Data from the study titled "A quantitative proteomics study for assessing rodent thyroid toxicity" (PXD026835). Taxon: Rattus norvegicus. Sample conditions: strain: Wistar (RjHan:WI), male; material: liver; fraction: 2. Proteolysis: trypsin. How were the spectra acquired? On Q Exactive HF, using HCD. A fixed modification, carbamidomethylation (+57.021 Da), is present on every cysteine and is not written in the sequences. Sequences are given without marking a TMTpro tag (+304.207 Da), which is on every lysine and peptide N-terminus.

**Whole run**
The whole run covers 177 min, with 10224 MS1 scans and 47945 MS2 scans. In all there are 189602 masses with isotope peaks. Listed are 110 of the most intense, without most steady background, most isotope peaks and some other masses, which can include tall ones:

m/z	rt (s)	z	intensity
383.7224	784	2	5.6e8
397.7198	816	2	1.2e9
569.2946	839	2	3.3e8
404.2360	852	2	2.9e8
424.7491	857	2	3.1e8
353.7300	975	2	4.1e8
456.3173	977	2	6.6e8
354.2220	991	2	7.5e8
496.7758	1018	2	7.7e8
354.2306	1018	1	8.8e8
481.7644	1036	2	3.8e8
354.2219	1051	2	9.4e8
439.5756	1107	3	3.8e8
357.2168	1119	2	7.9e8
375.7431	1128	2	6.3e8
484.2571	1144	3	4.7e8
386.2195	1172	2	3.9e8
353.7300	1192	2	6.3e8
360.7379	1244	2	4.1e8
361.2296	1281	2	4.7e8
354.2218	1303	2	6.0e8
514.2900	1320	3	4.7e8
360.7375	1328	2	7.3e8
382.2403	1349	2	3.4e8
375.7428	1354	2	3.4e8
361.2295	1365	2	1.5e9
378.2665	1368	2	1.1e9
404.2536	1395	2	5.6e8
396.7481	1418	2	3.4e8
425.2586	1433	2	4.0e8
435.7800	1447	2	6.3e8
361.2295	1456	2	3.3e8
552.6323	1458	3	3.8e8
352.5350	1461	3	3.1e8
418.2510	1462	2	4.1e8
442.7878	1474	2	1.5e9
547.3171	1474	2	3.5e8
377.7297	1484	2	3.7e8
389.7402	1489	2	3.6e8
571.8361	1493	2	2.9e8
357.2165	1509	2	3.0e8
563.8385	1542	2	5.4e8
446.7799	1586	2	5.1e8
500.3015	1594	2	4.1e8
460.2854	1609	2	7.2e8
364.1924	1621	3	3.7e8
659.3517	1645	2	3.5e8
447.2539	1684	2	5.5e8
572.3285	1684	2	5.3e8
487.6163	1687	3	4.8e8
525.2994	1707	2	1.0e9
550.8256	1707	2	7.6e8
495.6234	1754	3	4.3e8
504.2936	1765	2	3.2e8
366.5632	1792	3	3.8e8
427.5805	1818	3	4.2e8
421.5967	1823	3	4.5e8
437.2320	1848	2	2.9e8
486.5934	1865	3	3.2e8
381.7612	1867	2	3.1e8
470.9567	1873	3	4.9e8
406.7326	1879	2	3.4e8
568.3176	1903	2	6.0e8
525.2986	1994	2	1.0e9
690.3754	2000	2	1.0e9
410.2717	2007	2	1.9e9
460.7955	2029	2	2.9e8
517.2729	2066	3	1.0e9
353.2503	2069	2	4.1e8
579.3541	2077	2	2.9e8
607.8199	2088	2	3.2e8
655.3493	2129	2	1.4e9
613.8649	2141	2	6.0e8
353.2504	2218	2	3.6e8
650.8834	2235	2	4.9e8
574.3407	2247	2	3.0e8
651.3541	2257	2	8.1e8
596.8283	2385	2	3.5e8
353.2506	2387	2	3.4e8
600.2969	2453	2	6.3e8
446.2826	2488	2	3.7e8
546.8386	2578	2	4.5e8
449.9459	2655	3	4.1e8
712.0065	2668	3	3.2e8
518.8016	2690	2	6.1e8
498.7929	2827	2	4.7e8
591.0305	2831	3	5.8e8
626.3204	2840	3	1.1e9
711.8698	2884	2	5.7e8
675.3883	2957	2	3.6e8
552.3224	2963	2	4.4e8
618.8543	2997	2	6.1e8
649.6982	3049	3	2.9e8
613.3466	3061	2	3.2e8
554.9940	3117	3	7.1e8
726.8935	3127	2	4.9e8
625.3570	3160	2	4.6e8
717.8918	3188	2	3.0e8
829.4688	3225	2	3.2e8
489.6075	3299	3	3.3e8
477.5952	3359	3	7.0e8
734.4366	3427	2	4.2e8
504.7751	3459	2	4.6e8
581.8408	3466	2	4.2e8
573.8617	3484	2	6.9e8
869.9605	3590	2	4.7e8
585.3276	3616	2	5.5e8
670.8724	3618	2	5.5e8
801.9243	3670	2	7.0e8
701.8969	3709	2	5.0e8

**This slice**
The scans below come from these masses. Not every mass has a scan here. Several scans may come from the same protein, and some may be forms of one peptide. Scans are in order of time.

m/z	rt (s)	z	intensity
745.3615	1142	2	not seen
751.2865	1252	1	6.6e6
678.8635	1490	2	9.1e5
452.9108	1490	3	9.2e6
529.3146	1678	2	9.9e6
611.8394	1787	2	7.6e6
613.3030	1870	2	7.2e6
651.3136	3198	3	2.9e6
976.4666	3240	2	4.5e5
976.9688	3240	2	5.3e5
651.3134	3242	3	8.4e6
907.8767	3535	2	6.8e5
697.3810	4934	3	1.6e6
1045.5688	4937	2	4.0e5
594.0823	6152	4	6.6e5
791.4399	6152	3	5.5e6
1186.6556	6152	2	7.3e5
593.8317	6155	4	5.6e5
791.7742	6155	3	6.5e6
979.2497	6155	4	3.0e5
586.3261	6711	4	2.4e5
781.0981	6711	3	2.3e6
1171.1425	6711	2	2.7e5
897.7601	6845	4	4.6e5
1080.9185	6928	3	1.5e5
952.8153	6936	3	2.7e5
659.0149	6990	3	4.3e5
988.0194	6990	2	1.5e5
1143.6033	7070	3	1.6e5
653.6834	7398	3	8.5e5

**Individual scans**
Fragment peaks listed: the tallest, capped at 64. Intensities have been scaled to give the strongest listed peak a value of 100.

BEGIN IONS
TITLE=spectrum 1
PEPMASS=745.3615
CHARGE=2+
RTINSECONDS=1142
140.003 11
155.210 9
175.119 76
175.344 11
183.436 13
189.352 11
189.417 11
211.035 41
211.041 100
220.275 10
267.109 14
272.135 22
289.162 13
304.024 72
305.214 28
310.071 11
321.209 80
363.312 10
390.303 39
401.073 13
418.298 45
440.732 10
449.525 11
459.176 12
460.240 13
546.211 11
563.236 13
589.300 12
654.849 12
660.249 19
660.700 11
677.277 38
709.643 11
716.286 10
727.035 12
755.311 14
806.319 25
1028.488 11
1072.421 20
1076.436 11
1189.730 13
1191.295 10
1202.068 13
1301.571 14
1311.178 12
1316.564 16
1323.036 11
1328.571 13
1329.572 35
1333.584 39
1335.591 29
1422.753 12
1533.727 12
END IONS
Likeliest peptide: LHEENNCNR (prob. 0.99)
Interpreted peaks: 175.119 y1 | 272.135 y2-NH3 | 289.162 y2 | 305.214 whole tag | 390.303 a1 | 418.298 b1 | 459.176 y7-H2O++ | 546.211 y4-NH3 | 563.236 y4 | 660.249 y5-NH3 | 677.277 y5 | 806.319 y6 | 1072.421 y8

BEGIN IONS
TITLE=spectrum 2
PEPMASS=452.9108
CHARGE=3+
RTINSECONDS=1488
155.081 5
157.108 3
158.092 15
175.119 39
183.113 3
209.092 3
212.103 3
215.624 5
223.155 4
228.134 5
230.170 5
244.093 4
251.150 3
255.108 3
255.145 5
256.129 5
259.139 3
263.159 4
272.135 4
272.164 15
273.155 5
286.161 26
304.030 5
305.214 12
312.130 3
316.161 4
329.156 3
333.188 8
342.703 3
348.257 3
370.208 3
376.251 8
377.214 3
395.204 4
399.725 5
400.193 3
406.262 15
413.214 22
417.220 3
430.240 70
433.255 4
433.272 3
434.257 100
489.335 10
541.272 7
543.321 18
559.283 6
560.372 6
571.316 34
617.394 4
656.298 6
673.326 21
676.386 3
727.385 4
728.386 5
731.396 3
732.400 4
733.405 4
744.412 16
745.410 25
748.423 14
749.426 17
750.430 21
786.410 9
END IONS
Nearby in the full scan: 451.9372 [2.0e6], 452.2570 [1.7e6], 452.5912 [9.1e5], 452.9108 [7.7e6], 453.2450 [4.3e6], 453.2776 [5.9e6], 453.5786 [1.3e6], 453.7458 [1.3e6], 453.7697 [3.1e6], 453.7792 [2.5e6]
Likeliest peptide: EHLNEPGTR (prob. 0.99)
Interpreted peaks: 155.081 int. PG | 157.108 y1-H2O | 158.092 y1-NH3 | 175.119 y1 | 215.624 y4++ | 223.155 int. HL-CO | 228.134 int. LN | 244.093 int. NE | 251.150 int. HL | 256.129 int. PGT | 259.139 y2-NH3 | 286.161 b2++ | 305.214 whole tag | 316.161 y3-NH3 | 333.188 y3 | 342.703 b3++ | 399.725 b4++ | 406.262 a1 | 413.214 y4-NH3 | 430.240 y4 | 434.257 b1 | 541.272 y5-H2O | 543.321 a2 | 559.283 y5 | 571.316 b2 | 656.298 y6-NH3 | 673.326 y6 | 786.410 y7

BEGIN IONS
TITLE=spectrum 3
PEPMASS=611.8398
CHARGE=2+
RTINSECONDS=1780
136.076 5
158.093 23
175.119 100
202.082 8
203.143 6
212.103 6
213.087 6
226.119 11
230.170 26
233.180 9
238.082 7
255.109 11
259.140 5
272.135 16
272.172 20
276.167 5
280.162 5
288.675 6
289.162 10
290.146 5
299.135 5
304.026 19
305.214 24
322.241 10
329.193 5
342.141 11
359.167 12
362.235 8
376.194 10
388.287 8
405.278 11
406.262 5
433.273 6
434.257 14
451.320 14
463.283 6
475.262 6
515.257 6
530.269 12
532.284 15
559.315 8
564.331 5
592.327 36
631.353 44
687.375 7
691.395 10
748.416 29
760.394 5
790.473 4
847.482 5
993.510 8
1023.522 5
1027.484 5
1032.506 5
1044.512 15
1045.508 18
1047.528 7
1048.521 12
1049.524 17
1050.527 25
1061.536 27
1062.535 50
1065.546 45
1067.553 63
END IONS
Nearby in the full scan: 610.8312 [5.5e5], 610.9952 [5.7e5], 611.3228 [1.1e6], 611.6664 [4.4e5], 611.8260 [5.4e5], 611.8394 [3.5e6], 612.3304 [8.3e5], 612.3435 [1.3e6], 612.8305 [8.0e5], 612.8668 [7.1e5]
Likeliest peptide: GTEVGVSNR (prob. 0.99)
Interpreted peaks: 158.093 y1-NH3 | 175.119 y1 | 272.135 y2-NH3 | 289.162 y2 | 305.214 whole tag | 359.167 y3-NH3 | 362.235 b1 | 376.194 y3 | 463.283 b2 | 475.262 y4 | 515.257 y5-NH3 | 532.284 y5 | 564.331 a3 | 592.327 b3 | 631.353 y6 | 691.395 b4 | 748.416 b5 | 760.394 y7 | 847.482 b6

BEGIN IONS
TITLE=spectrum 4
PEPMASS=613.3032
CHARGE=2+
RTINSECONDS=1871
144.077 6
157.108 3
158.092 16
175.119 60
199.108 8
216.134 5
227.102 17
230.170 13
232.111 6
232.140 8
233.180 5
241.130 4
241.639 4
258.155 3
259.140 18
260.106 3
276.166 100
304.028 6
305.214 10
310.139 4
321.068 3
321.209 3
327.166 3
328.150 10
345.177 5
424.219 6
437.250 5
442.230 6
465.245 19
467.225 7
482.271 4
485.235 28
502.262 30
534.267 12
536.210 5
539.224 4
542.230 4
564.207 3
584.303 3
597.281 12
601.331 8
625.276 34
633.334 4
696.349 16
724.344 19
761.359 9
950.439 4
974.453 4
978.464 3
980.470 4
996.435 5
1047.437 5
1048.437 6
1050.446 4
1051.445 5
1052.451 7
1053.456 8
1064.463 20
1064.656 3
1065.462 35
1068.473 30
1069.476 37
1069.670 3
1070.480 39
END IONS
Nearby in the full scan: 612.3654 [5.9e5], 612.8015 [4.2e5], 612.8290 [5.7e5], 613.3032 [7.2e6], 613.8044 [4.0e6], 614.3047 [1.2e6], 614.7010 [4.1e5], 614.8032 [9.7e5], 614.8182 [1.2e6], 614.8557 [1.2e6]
Likeliest peptide: CCVPETR (prob. 0.99)
Interpreted peaks: 157.108 y1-H2O | 158.092 y1-NH3 | 175.119 y1 | 199.108 int. PE-CO | 227.102 int. PE | 232.111 int. CV-CO | 258.155 y2-H2O | 259.140 y2-NH3 | 260.106 int. CV | 276.166 y2 | 305.214 whole tag | 310.139 int. PET-H2O | 328.150 int. PET | 437.250 a1 | 465.245 b1 | 485.235 y4-NH3 | 502.262 y4 | 584.303 y5-NH3 | 597.281 a2 | 601.331 y5 | 625.276 b2 | 696.349 a3 | 724.344 b3 | 761.359 y6 | 950.439 b5

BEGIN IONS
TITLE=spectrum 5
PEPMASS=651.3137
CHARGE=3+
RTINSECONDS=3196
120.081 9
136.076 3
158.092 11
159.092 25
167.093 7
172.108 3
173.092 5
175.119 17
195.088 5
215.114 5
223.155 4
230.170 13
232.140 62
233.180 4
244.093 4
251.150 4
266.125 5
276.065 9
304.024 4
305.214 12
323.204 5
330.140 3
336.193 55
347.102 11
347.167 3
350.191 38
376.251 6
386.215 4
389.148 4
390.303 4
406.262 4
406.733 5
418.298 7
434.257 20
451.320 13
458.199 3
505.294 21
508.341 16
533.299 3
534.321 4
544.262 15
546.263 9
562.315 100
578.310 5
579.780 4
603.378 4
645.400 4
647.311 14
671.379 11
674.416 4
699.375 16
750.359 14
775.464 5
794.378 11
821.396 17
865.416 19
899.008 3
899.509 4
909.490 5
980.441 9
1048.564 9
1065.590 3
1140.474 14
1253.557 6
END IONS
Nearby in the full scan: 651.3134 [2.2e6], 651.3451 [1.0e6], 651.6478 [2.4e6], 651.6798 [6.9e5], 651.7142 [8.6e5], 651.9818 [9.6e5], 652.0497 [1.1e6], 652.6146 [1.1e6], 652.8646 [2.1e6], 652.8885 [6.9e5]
Likeliest peptide: EAGHLCDAFTAQN[Deamidated]GR (prob. 0.99)
Interpreted peaks: 120.081 F immonium | 158.092 y1-NH3 | 167.093 int. GH-CO | 173.092 int. TA | 175.119 y1 | 195.088 int. GH | 215.114 y2-NH3 | 223.155 int. HL-CO | 232.140 y2 | 244.093 int. QN[Deamidated] | 251.150 int. HL | 266.125 int. AGH | 276.065 int. CD | 305.214 whole tag | 330.140 y3-NH3 | 347.102 int. CDA | 347.167 y3 | 350.191 b4++ | 389.148 int. LCD | 406.262 a1 | 406.733 b5++ | 434.257 b1 | 458.199 y4-NH3 | 505.294 b2 | 534.321 a3 | 544.262 b7++ | 546.263 y5 | 562.315 b3 | 579.780 b8++ | 647.311 y6 | 671.379 a4 | 699.375 b4 | 794.378 y7 | 865.416 y8 | 980.441 y9 | 1140.474 y10 | 1253.557 y11

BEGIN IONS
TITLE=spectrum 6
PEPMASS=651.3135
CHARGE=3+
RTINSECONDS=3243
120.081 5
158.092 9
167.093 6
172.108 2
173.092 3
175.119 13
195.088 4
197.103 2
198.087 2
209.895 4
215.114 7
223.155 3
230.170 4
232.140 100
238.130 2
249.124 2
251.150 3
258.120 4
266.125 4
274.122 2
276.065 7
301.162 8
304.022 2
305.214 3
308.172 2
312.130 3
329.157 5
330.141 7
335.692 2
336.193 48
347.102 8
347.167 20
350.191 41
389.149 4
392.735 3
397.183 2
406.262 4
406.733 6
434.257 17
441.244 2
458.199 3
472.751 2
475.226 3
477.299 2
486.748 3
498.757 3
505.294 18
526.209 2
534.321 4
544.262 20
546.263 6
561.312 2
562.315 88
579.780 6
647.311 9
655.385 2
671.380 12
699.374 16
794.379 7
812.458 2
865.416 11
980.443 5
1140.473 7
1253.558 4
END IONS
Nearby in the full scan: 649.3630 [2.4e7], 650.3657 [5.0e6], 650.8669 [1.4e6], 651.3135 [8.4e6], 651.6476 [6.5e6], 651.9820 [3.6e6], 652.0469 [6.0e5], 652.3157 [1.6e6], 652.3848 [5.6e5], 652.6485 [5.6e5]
The same precursor as scan 5. Shared peaks include scan 5's y3, y5, y6, y7, y8, y9, y10 and y11.
Likeliest peptide: EAGHLCDAFTAQN[Deamidated]GR (prob. 0.99)
Interpreted peaks: 120.081 F immonium | 158.092 y1-NH3 | 167.093 int. GH-CO | 173.092 int. TA | 175.119 y1 | 195.088 int. GH | 215.114 y2-NH3 | 223.155 int. HL-CO | 232.140 y2 | 249.124 int. FT | 251.150 int. HL | 266.125 int. AGH | 274.122 int. LC | 276.065 int. CD | 305.214 whole tag | 308.172 int. GHL | 329.157 y3-H2O | 330.141 y3-NH3 | 347.102 int. CDA | 347.167 y3 | 350.191 b4++ | 389.149 int. LCD | 406.262 a1 | 406.733 b5++ | 434.257 b1 | 458.199 y4-NH3 | 475.226 y4 | 477.299 a2 | 486.748 b6++ | 505.294 b2 | 526.209 int. HLCD | 534.321 a3 | 544.262 b7++ | 546.263 y5 | 562.315 b3 | 579.780 b8++ | 647.311 y6 | 671.380 a4 | 699.374 b4 | 794.379 y7 | 812.458 b5 | 865.416 y8 | 980.443 y9 | 1140.473 y10 | 1253.558 y11

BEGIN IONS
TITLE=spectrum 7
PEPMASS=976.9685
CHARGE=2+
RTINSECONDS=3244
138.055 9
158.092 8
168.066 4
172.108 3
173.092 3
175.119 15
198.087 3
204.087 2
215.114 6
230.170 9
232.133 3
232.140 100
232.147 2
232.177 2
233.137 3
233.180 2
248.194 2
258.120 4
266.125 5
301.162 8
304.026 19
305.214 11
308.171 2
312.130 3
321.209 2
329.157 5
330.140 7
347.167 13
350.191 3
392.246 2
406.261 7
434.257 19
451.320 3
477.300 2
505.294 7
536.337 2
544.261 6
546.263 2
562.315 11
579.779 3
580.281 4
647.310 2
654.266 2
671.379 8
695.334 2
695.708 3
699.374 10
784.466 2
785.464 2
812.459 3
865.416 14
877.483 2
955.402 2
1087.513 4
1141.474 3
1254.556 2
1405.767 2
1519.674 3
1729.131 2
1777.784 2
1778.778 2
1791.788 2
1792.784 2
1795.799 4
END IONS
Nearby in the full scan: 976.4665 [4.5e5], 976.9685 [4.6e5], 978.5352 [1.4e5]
Likeliest peptide: EAGHLCDAFTAQN[Deamidated]GR at M+1 (prob. 0.90)
Interpreted peaks: 158.092 y1-NH3 | 173.092 int. TA | 175.119 y1 | 215.114 y2-NH3 | 232.140 y2 | 266.125 int. AGH | 305.214 whole tag | 308.171 int. GHL | 329.157 y3-H2O | 330.140 y3-NH3 | 347.167 y3 | 406.261 a1 | 434.257 b1 | 477.300 a2 | 505.294 b2 | 544.261 b7++ | 546.263 y5 | 562.315 b3 | 579.779 b8++ | 580.281 b8++ 13C | 647.310 y6 | 671.379 a4 | 699.374 b4 | 784.466 a5 | 785.464 a5 13C | 812.459 b5 | 865.416 y8 | 1087.513 b7

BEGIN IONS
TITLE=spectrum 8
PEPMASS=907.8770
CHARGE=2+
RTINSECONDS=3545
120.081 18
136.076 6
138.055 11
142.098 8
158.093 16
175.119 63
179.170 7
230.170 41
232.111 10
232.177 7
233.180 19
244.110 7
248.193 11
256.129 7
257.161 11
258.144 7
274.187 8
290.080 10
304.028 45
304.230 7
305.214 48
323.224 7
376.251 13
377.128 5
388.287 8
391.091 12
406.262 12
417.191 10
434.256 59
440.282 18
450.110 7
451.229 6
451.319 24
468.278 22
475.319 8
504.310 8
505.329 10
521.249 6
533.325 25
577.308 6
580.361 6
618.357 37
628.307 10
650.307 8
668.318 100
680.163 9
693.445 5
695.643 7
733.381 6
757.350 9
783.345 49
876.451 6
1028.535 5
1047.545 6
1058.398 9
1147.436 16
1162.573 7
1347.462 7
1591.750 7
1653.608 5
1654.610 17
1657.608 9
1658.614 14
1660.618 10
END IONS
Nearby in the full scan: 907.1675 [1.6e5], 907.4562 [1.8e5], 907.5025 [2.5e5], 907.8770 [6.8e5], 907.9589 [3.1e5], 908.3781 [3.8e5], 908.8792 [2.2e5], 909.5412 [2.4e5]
Likeliest peptide: YCECDDFSCVR (prob. 0.99)
Interpreted peaks: 120.081 F immonium | 136.076 Y immonium | 158.093 y1-NH3 | 175.119 y1 | 257.161 y2-NH3 | 274.187 y2 | 305.214 whole tag | 391.091 int. CDD | 417.191 y3-NH3 | 440.282 a1 | 450.110 int. CEC | 468.278 b1 | 521.249 y4 | 628.307 b2 | 650.307 y5-H2O | 668.318 y5 | 757.350 b3 | 783.345 y6 | 1058.398 y8 | 1147.436 b6 | 1347.462 y10

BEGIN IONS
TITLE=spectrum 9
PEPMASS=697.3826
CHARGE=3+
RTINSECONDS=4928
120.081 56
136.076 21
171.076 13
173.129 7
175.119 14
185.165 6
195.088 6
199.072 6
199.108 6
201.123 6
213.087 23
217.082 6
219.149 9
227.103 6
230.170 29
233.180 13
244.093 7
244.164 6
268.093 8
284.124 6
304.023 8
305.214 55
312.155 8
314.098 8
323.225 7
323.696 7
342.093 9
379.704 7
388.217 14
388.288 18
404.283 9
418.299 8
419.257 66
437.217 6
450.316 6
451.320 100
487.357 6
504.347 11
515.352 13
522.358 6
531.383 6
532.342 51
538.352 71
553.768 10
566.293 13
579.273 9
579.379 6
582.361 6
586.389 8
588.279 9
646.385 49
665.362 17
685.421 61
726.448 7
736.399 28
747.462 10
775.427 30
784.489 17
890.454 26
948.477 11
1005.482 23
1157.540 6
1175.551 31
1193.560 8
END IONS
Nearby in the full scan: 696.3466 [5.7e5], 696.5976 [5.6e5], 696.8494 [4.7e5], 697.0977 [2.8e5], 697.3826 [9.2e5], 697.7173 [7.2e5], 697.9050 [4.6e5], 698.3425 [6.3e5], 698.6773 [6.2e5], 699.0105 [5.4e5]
Likeliest peptide: NLNEDDTSLVFSK (prob. 0.99)
Interpreted peaks: 120.081 F immonium | 173.129 int. SL-CO | 199.072 int. DT-H2O | 201.123 int. SL | 217.082 int. DT | 244.093 int. NE | 305.214 whole tag | 419.257 b1 | 451.320 y1 | 504.347 a2 | 532.342 b2 | 538.352 y2 | 646.385 b3 | 685.421 y3 | 775.427 b4 | 784.489 y4 | 890.454 b5 | 1005.482 b6 | 1175.551 b8-H2O | 1193.560 b8

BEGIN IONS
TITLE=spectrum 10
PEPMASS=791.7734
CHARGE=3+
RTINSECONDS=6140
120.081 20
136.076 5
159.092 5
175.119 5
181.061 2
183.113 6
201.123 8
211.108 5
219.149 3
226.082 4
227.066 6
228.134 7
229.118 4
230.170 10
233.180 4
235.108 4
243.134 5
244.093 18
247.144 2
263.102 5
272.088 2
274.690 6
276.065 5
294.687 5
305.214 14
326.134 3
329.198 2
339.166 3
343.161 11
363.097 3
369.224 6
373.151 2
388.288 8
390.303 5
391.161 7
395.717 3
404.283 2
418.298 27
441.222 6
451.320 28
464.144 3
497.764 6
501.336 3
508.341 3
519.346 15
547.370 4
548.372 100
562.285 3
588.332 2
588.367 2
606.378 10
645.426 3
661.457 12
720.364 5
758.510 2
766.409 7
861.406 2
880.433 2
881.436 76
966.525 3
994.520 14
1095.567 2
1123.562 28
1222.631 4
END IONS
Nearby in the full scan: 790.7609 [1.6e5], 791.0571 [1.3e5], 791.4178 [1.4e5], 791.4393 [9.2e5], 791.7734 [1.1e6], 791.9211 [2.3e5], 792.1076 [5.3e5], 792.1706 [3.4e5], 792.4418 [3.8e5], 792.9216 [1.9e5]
Likeliest peptide: ITSCDIEVQDFVIPK at M+1 (prob. 0.99)
Interpreted peaks: 120.081 F immonium | 201.123 int. DI-CO | 219.149 int. FV-CO | 228.134 int. VQ | 229.118 int. DI | 235.108 int. DF-CO | 243.134 int. IE | 244.093 int. QD | 247.144 int. FV | 263.102 int. DF | 274.690 y2++ | 276.065 int. CD | 305.214 whole tag | 343.161 int. VQD | 363.097 int. SCD | 390.303 a1 | 391.161 int. QDF | 418.298 b1 | 451.320 y1 | 464.144 int. TSCD | 501.336 b2-H2O | 519.346 b2 | 548.372 y2 | 588.367 b3-H2O | 606.378 b3 | 661.457 y3 | 766.409 b4 | 881.436 b5 | 966.525 a6 | 994.520 b6 | 1095.567 a7 | 1123.562 b7 | 1222.631 b8

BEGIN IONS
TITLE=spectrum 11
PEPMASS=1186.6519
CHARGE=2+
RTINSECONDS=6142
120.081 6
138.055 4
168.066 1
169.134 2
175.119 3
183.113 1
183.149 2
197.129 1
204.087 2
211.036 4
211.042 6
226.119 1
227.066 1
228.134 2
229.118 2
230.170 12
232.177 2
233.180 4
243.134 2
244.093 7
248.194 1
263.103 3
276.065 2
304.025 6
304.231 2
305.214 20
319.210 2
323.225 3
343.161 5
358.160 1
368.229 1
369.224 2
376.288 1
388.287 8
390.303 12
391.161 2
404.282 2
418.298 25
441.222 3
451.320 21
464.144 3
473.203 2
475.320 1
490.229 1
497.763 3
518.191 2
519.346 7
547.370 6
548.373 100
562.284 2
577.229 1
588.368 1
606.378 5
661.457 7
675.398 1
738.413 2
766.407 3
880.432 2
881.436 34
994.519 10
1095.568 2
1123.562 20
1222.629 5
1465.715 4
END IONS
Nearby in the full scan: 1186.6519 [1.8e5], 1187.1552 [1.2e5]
Likeliest peptide: ITSCDIEVQDFVIPK (prob. 0.99)
Interpreted peaks: 120.081 F immonium | 228.134 int. VQ | 229.118 int. DI | 243.134 int. IE | 244.093 int. QD | 263.103 int. DF | 276.065 int. CD | 305.214 whole tag | 343.161 int. VQD | 358.160 int. DIE | 390.303 a1 | 391.161 int. QDF | 418.298 b1 | 451.320 y1 | 464.144 int. TSCD | 490.229 int. VQDF | 518.191 int. CDIE | 519.346 b2 | 548.373 y2 | 588.368 b3-H2O | 606.378 b3 | 661.457 y3 | 738.413 a4 | 766.407 b4 | 881.436 b5 | 994.519 b6 | 1095.568 a7 | 1123.562 b7 | 1222.629 b8 | 1465.715 b10

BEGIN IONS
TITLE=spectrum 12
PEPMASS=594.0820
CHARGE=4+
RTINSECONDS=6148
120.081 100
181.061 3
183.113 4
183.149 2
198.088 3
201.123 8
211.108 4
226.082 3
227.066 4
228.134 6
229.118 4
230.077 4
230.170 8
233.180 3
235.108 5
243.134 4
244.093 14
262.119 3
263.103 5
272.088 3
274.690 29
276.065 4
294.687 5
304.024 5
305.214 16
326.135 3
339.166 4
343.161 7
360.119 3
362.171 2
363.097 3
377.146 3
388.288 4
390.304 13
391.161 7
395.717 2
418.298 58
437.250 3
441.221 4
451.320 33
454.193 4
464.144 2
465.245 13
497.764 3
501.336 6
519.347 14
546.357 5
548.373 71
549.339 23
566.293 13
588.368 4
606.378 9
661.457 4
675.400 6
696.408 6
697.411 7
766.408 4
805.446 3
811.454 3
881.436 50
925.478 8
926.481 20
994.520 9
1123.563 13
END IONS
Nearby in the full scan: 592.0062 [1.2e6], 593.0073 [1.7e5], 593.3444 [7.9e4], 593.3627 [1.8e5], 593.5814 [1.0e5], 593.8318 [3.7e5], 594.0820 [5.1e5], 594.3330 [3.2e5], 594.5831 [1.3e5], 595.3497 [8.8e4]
Likeliest peptide: ITSCDIEVQDFVIPK at M+1 (prob. 0.99)
Interpreted peaks: 120.081 F immonium | 201.123 int. DI-CO | 228.134 int. VQ | 229.118 int. DI | 235.108 int. DF-CO | 243.134 int. IE | 244.093 int. QD | 263.103 int. DF | 274.690 y2++ | 276.065 int. CD | 305.214 whole tag | 343.161 int. VQD | 362.171 int. DFV | 363.097 int. SCD | 390.304 a1 | 391.161 int. QDF | 418.298 b1 | 451.320 y1 | 464.144 int. TSCD | 501.336 b2-H2O | 519.347 b2 | 548.373 y2 | 588.368 b3-H2O | 606.378 b3 | 661.457 y3 | 766.408 b4 | 881.436 b5 | 994.520 b6 | 1123.563 b7

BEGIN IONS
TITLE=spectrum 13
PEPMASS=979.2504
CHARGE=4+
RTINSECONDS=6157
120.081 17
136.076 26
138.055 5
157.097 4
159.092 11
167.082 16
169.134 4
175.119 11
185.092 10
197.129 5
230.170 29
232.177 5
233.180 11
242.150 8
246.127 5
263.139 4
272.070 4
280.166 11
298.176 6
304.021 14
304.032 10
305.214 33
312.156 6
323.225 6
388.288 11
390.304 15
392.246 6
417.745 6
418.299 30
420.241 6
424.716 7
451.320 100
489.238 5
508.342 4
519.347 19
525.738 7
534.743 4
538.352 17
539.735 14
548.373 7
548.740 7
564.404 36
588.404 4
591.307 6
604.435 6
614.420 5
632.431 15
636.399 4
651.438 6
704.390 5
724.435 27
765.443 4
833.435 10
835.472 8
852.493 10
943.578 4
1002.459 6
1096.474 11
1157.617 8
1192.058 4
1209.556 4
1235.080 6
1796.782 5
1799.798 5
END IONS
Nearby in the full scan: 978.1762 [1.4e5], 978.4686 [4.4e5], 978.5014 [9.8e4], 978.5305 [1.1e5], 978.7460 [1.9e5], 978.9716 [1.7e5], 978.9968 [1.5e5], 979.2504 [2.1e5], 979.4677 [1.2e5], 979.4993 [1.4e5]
Likeliest peptide: unknown

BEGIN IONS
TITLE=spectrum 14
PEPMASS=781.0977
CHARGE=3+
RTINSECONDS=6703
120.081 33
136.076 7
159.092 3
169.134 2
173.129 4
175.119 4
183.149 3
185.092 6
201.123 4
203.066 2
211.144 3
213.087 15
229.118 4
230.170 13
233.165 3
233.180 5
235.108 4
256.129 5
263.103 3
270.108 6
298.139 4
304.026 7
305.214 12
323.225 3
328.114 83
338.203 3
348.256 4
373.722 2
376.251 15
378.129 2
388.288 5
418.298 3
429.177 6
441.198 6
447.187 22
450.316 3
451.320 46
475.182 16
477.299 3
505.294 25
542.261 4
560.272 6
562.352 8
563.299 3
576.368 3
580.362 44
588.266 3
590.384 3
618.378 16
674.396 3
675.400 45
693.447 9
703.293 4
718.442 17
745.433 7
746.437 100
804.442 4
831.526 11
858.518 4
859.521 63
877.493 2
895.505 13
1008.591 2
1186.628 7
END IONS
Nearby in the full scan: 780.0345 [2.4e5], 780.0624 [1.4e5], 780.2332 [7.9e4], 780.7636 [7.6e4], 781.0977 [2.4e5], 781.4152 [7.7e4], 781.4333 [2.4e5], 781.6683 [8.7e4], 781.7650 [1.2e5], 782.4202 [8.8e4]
Likeliest peptide: AELGALPDDFIDSLEK (prob. 0.99)
Interpreted peaks: 120.081 F immonium | 173.129 int. SL-CO | 183.149 int. LP-CO | 185.092 int. PD-CO | 201.123 int. SL | 203.066 int. DS | 211.144 int. LP | 213.087 int. PD | 229.118 int. ID | 235.108 int. DF-CO | 263.103 int. DF | 305.214 whole tag | 328.114 int. PDD | 348.256 a1 | 376.251 b1 | 378.129 int. DDF | 441.198 int. LPDD | 451.320 y1 | 475.182 int. PDDF | 477.299 a2 | 505.294 b2 | 562.352 y2-H2O | 580.362 y2 | 588.266 int. PDDFI | 590.384 a3 | 618.378 b3 | 675.400 b4 | 693.447 y3 | 703.293 int. PDDFID | 718.442 a5 | 746.437 b5 | 831.526 a6 | 859.521 b6 | 877.493 y5-H2O | 895.505 y5 | 1008.591 y6 | 1186.628 b9

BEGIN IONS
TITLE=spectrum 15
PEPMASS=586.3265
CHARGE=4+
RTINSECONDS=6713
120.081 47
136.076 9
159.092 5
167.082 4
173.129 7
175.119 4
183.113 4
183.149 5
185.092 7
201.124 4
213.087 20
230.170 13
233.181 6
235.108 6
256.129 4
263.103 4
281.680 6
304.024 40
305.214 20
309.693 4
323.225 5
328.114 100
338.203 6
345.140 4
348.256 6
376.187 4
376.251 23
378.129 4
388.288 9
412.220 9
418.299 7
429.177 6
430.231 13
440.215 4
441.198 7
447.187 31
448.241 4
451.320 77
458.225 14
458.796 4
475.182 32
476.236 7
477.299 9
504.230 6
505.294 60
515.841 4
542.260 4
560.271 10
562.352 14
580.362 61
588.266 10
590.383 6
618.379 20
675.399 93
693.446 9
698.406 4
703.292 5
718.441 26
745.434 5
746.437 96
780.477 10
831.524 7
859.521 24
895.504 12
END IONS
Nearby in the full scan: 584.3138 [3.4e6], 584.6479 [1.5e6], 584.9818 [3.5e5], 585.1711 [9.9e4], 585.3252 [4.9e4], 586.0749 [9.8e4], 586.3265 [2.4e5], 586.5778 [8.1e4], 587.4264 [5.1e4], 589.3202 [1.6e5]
Likeliest peptide: AELGALPDDFIDSLEK at M+1 (prob. 0.99)
Interpreted peaks: 120.081 F immonium | 173.129 int. SL-CO | 183.113 int. SL-H2O | 185.092 int. PD-CO | 201.124 int. SL | 213.087 int. PD | 235.108 int. DF-CO | 263.103 int. DF | 281.680 y2-H2O++ | 305.214 whole tag | 328.114 int. PDD | 348.256 a1 | 376.187 int. DFI | 376.251 b1 | 378.129 int. DDF | 441.198 int. LPDD | 451.320 y1 | 475.182 int. PDDF | 477.299 a2 | 505.294 b2 | 562.352 y2-H2O | 580.362 y2 | 588.266 int. PDDFI | 590.383 a3 | 618.379 b3 | 675.399 b4 | 693.446 y3 | 703.292 int. PDDFID | 718.441 a5 | 746.437 b5 | 780.477 y4 | 831.524 a6 | 859.521 b6 | 895.504 y5

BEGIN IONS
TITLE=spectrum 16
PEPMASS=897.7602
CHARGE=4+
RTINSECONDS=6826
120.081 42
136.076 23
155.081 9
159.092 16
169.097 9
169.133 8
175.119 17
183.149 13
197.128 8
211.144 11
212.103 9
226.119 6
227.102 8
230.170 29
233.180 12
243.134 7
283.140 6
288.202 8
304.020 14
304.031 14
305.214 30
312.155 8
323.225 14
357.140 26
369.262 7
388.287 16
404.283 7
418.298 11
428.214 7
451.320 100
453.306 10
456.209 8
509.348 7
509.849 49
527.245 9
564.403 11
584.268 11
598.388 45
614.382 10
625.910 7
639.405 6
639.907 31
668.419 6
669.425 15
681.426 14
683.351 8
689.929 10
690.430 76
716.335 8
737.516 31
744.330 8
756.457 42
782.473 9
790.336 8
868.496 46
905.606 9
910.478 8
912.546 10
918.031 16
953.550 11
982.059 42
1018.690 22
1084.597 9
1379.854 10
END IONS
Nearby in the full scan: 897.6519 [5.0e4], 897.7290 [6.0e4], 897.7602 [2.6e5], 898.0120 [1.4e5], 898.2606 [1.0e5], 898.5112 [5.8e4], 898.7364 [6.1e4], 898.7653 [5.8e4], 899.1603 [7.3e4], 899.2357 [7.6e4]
Likeliest peptide: KPALPYTPGSDVAGIIESVGDGVSAFK (prob. 0.99)
Interpreted peaks: 120.081 F immonium | 136.076 Y immonium | 155.081 int. PG | 169.097 int. PA | 183.149 int. LP-CO | 211.144 int. LP | 243.134 int. IE | 305.214 whole tag | 357.140 int. PGSD | 369.262 b1++ | 451.320 y1 | 453.306 b3++ | 456.209 int. PGSDV | 509.849 b4++ | 527.245 int. PGSDVA | 598.388 y2 | 639.907 b6++ | 669.425 y3 | 681.426 b7-H2O++ | 690.430 b7++ | 737.516 b1 | 756.457 y4 | 868.496 b11++ | 905.606 b3 | 912.546 y6 | 918.031 b12++ | 953.550 b13++ | 982.059 b14++ | 1018.690 b4 | 1084.597 y8 | 1379.854 b7

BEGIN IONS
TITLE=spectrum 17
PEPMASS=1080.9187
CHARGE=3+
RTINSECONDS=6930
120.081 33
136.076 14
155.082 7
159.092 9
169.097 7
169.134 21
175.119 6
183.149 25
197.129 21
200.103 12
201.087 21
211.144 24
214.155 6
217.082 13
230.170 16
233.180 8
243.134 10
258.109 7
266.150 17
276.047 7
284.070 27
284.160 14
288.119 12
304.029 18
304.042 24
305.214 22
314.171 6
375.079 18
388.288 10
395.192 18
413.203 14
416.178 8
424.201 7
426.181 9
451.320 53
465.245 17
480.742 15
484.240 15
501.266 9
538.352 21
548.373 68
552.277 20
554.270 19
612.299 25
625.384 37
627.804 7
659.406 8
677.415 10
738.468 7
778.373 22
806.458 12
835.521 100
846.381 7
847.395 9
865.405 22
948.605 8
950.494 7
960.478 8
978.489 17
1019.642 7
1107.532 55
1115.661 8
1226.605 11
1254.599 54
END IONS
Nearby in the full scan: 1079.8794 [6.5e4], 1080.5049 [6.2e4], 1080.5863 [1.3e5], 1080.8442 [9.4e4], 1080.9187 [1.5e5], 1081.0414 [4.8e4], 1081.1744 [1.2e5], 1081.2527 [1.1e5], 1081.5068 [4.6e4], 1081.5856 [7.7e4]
Likeliest peptide: CSPESIEFPVSEAQILEALPLSSK at M+1 (prob. 0.99)
Interpreted peaks: 120.081 F immonium | 169.134 int. PV-CO | 183.149 int. LP-CO | 197.129 int. PV | 200.103 int. AQ | 201.087 int. EA | 211.144 int. LP | 217.082 int. ES | 243.134 int. IE | 266.150 int. PVS-H2O | 284.160 int. PVS | 288.119 int. SEA | 305.214 whole tag | 314.171 int. LEA | 413.203 int. PVSE | 416.178 int. SEAQ | 451.320 y1 | 465.245 b1 | 484.240 int. PVSEA | 538.352 y2 | 552.277 b2 | 612.299 int. PVSEAQ | 625.384 y3 | 738.468 y4 | 778.373 b4 | 835.521 y5 | 847.395 b5-H2O | 865.405 b5 | 948.605 y6 | 950.494 a6 | 960.478 b6-H2O | 978.489 b6 | 1019.642 y7 | 1107.532 b7 | 1226.605 a8 | 1254.599 b8

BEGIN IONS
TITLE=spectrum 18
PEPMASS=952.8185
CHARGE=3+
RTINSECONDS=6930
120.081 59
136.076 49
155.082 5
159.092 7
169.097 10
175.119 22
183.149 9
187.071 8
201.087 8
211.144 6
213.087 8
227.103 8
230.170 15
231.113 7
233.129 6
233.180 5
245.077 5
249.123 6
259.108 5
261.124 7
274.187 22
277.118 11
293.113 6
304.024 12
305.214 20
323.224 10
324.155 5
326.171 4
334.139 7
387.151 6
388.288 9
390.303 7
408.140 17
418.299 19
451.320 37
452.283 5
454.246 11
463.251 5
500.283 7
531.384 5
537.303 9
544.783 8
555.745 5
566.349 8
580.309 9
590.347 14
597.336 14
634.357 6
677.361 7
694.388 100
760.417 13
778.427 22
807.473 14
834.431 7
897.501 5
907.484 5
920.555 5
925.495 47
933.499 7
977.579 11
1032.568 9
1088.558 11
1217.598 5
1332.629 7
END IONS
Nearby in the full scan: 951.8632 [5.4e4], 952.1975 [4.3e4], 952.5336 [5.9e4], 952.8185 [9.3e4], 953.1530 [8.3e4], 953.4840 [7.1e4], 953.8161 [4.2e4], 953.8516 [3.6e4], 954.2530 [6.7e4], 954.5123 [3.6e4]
Likeliest peptide: IGDSTFYEDAAEFEGLLPPPEVR (prob. 0.99)
Interpreted peaks: 120.081 F immonium | 136.076 Y immonium | 175.119 y1 | 183.149 int. LP-CO | 187.071 int. DA | 201.087 int. AE | 211.144 int. LP | 227.103 int. PE | 231.113 int. TF-H2O | 245.077 int. ED | 249.123 int. TF | 259.108 int. EF-H2O | 274.187 y2 | 277.118 int. EF | 293.113 int. YE | 305.214 whole tag | 324.155 int. PPE | 326.171 int. PEV | 334.139 int. FEG | 387.151 int. EDAA | 390.303 a1 | 408.140 int. YED | 418.299 b1 | 500.283 y4 | 580.309 y5-NH3 | 590.347 b3 | 597.336 y5 | 677.361 y6-NH3 | 694.388 y6 | 760.417 b5-H2O | 778.427 b5 | 807.473 y7 | 897.501 a6 | 907.484 b6-H2O | 920.555 y8 | 925.495 b6 | 977.579 y9 | 1088.558 b7 | 1217.598 b8 | 1332.629 b9

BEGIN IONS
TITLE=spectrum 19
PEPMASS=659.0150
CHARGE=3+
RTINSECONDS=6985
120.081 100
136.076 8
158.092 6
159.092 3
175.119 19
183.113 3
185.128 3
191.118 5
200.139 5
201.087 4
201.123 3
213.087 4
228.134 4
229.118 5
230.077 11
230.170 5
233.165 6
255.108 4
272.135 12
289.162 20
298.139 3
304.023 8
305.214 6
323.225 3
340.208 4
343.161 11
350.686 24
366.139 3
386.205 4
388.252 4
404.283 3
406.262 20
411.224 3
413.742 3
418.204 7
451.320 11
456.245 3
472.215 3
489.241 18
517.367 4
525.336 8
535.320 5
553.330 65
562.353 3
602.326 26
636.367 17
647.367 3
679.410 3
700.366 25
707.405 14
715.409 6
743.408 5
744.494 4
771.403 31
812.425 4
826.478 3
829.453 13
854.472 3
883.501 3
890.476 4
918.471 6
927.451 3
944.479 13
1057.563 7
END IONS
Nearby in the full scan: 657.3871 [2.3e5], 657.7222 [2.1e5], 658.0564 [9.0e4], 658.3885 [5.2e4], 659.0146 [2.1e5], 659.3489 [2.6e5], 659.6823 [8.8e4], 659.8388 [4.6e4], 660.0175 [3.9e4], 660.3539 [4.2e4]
Likeliest peptide: TFM[Oxidation]AFLDNLLAENR (prob. 0.99)
Interpreted peaks: 120.081 F immonium | 158.092 y1-NH3 | 175.119 y1 | 185.128 int. LA | 200.139 int. NL-CO | 201.087 int. AE | 201.123 int. LD-CO | 228.134 int. NL | 229.118 int. LD | 230.077 int. DN | 272.135 y2-NH3 | 289.162 y2 | 305.214 whole tag | 343.161 int. LDN | 406.262 b1 | 418.204 y3 | 456.245 int. LDNL | 472.215 y4-NH3 | 489.241 y4 | 525.336 a2 | 535.320 b2-H2O | 553.330 b2 | 602.326 y5 | 636.367 b3-CH4SO | 700.366 b3 | 707.405 b4-CH4SO | 715.409 y6 | 743.408 a4 | 771.403 b4 | 812.425 y7-NH3 | 829.453 y7 | 854.472 b5-CH4SO | 890.476 a5 | 918.471 b5 | 927.451 y8-NH3 | 944.479 y8 | 1057.563 y9

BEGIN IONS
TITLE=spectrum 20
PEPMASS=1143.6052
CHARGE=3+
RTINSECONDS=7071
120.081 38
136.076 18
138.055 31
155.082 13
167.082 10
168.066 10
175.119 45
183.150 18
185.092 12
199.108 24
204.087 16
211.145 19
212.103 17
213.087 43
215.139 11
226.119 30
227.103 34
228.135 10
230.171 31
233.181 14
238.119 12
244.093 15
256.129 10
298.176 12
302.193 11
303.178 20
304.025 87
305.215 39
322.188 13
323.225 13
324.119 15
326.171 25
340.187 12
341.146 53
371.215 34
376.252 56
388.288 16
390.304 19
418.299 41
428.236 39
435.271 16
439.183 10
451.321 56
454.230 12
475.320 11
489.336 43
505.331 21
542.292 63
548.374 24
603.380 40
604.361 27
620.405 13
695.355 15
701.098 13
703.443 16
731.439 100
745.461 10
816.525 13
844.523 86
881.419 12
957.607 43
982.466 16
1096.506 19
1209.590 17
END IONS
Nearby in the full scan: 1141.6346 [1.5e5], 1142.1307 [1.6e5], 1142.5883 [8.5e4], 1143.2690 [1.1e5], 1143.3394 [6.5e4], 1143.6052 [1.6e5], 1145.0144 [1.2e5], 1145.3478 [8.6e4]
Likeliest peptide: ALNQLLPEPDLPQDLQQLNTGEMEIFR at M+2 (prob. 0.98)
Interpreted peaks: 120.081 F immonium | 175.119 y1 | 305.215 whole tag | 322.188 y2 | 326.171 int. PDL | 340.187 int. LPE | 341.146 int. PQD | 376.252 b1 | 435.271 y3 | 439.183 int. PEPD | 454.230 int. DLPQ | 489.336 b2 | 603.380 b3 | 695.355 y5 | 703.443 a4 | 731.439 b4 | 816.525 a5 | 844.523 b5 | 881.419 y7 | 957.607 b6 | 982.466 y8 | 1096.506 y9 | 1209.590 y10

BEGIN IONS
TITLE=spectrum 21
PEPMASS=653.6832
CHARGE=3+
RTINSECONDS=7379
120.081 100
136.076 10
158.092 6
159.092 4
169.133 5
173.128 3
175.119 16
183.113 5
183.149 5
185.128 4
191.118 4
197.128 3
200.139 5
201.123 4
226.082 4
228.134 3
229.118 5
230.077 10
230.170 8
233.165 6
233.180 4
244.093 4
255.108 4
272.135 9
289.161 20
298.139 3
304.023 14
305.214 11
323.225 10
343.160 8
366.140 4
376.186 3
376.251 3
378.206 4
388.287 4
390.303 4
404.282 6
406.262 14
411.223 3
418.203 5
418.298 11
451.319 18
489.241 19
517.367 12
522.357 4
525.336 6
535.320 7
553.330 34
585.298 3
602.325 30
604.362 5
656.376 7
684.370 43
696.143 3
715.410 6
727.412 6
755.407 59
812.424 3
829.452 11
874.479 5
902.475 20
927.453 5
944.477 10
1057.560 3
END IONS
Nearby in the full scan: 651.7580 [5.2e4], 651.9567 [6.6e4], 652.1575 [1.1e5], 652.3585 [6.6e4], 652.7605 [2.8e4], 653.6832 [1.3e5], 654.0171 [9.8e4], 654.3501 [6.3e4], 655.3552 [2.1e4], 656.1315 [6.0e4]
Compared with scan 19, the neutral mass is about 16.00 Da lighter. Recurring here: scan 19's y2, y3, y4, y5, y6, y7, y8 and y9. Moved by the same mass: that scan's b3 to 684.370, b4 to 755.407, b5 to 902.475.
Likeliest peptide: TFMAFLDNLLAENR (prob. 0.99)
Interpreted peaks: 120.081 F immonium | 158.092 y1-NH3 | 175.119 y1 | 185.128 int. LA | 200.139 int. NL-CO | 201.123 int. LD-CO | 226.082 int. EN-H2O | 228.134 int. NL | 229.118 int. LD | 230.077 int. DN | 244.093 int. EN | 272.135 y2-NH3 | 289.161 y2 | 305.214 whole tag | 343.160 int. LDN | 376.186 int. FLD | 406.262 b1 | 418.203 y3 | 489.241 y4 | 525.336 a2 | 535.320 b2-H2O | 553.330 b2 | 585.298 y5-NH3 | 602.325 y5 | 656.376 a3 | 684.370 b3 | 715.410 y6 | 727.412 a4 | 755.407 b4 | 812.424 y7-NH3 | 829.452 y7 | 874.479 a5 | 902.475 b5 | 927.453 y8-NH3 | 944.477 y8 | 1057.560 y9

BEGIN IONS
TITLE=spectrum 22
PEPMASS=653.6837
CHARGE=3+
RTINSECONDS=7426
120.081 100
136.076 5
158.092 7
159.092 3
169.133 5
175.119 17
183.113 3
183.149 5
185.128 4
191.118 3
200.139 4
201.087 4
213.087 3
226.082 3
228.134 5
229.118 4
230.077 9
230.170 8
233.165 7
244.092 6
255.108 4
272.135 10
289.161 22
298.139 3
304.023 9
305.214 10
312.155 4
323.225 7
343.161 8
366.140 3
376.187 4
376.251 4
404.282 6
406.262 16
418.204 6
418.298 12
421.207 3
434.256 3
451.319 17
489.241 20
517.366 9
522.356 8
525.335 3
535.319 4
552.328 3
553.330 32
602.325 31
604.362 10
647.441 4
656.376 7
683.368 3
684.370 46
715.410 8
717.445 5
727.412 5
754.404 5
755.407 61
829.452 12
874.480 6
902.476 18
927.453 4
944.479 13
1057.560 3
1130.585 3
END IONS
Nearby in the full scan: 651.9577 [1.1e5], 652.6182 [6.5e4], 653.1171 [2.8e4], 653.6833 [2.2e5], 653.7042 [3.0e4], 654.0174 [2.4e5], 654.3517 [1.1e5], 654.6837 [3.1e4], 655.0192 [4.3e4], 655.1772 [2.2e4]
The same precursor as scan 21. Shared peaks include scan 21's y2, y3, y4, y5, y6, y7, y8 and y9.
Likeliest peptide: TFMAFLDNLLAENR (prob. 0.99)
Interpreted peaks: 120.081 F immonium | 158.092 y1-NH3 | 175.119 y1 | 185.128 int. LA | 200.139 int. NL-CO | 201.087 int. AE | 226.082 int. EN-H2O | 228.134 int. NL | 229.118 int. LD | 230.077 int. DN | 244.092 int. EN | 272.135 y2-NH3 | 289.161 y2 | 305.214 whole tag | 343.161 int. LDN | 376.187 int. FLD | 406.262 b1 | 418.204 y3 | 489.241 y4 | 525.335 a2 | 535.319 b2-H2O | 553.330 b2 | 602.325 y5 | 656.376 a3 | 684.370 b3 | 715.410 y6 | 727.412 a4 | 755.407 b4 | 829.452 y7 | 874.480 a5 | 902.476 b5 | 927.453 y8-NH3 | 944.479 y8 | 1057.560 y9 | 1130.585 b7

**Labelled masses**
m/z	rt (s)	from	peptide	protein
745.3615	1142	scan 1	LHEENNCNR	Itgb3
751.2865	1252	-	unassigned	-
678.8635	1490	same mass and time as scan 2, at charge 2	EHLNEPGTR	Plaa
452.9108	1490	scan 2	EHLNEPGTR	Plaa
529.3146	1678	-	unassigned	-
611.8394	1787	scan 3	GTEVGVSNR	Slc26a1
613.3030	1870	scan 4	CCVPETR	Nln
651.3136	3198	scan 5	EAGHLCDAFTAQN[Deamidated]GR	Cyp2d10
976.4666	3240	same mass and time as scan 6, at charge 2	EAGHLCDAFTAQN[Deamidated]GR	Cyp2d10
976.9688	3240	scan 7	EAGHLCDAFTAQN[Deamidated]GR at M+1	Cyp2d10
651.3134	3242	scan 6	EAGHLCDAFTAQN[Deamidated]GR	Cyp2d10
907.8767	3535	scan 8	YCECDDFSCVR	Itgb3
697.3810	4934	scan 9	NLNEDDTSLVFSK	Nln
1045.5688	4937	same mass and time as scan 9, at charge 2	NLNEDDTSLVFSK	Nln
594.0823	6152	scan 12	ITSCDIEVQDFVIPK at M+1	Cyp2d10
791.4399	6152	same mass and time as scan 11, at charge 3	ITSCDIEVQDFVIPK	Cyp2d10
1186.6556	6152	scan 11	ITSCDIEVQDFVIPK	Cyp2d10
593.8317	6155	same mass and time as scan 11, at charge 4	ITSCDIEVQDFVIPK	Cyp2d10
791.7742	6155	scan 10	ITSCDIEVQDFVIPK at M+1	Cyp2d10
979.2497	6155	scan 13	unassigned	-
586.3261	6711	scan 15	AELGALPDDFIDSLEK at M+1	Nln
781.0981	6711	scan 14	AELGALPDDFIDSLEK	Nln
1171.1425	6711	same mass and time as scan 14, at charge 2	AELGALPDDFIDSLEK	Nln
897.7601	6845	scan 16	KPALPYTPGSDVAGIIESVGDGVSAFK	Cryz
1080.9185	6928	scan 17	CSPESIEFPVSEAQILEALPLSSK at M+1	Itgb3
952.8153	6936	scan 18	IGDSTFYEDAAEFEGLLPPPEVR	Slc26a1
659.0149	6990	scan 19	TFM[Oxidation]AFLDNLLAENR	Cyp2d10
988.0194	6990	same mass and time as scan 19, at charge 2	TFM[Oxidation]AFLDNLLAENR	Cyp2d10
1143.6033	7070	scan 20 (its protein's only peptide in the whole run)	ALNQLLPEPDLPQDLQQLNTGEMEIFR at M+2	Stat2 (rests on one peptide)
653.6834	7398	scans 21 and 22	TFMAFLDNLLAENR	Cyp2d10

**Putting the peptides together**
- Scans 1, 8 and 17: 3 peptides of Integrin beta-3 (Itgb3, Q8R2H2). These scans cover residues 74-97, 545-555 and 650-658 of its 787 residues.
- Scans 3 and 18: 2 peptides of Sulfate anion transporter 1 (Slc26a1, P45380). These scans cover residues 520-542 and 580-588 of its 703 residues.
- Scans 4, 9, 14 and 15: 3 peptides of Neurolysin, mitochondrial (Nln, P42676). These scans cover residues 205-233 and 255-261 of its 704 residues.
- Scans 5, 6, 7, 10, 11, 12, 19, 21 and 22: 3 peptides of Cytochrome P450 2D10 (Cyp2d10, P12939). These scans cover residues 159-173, 249-262 and 380-394 of its 504 residues.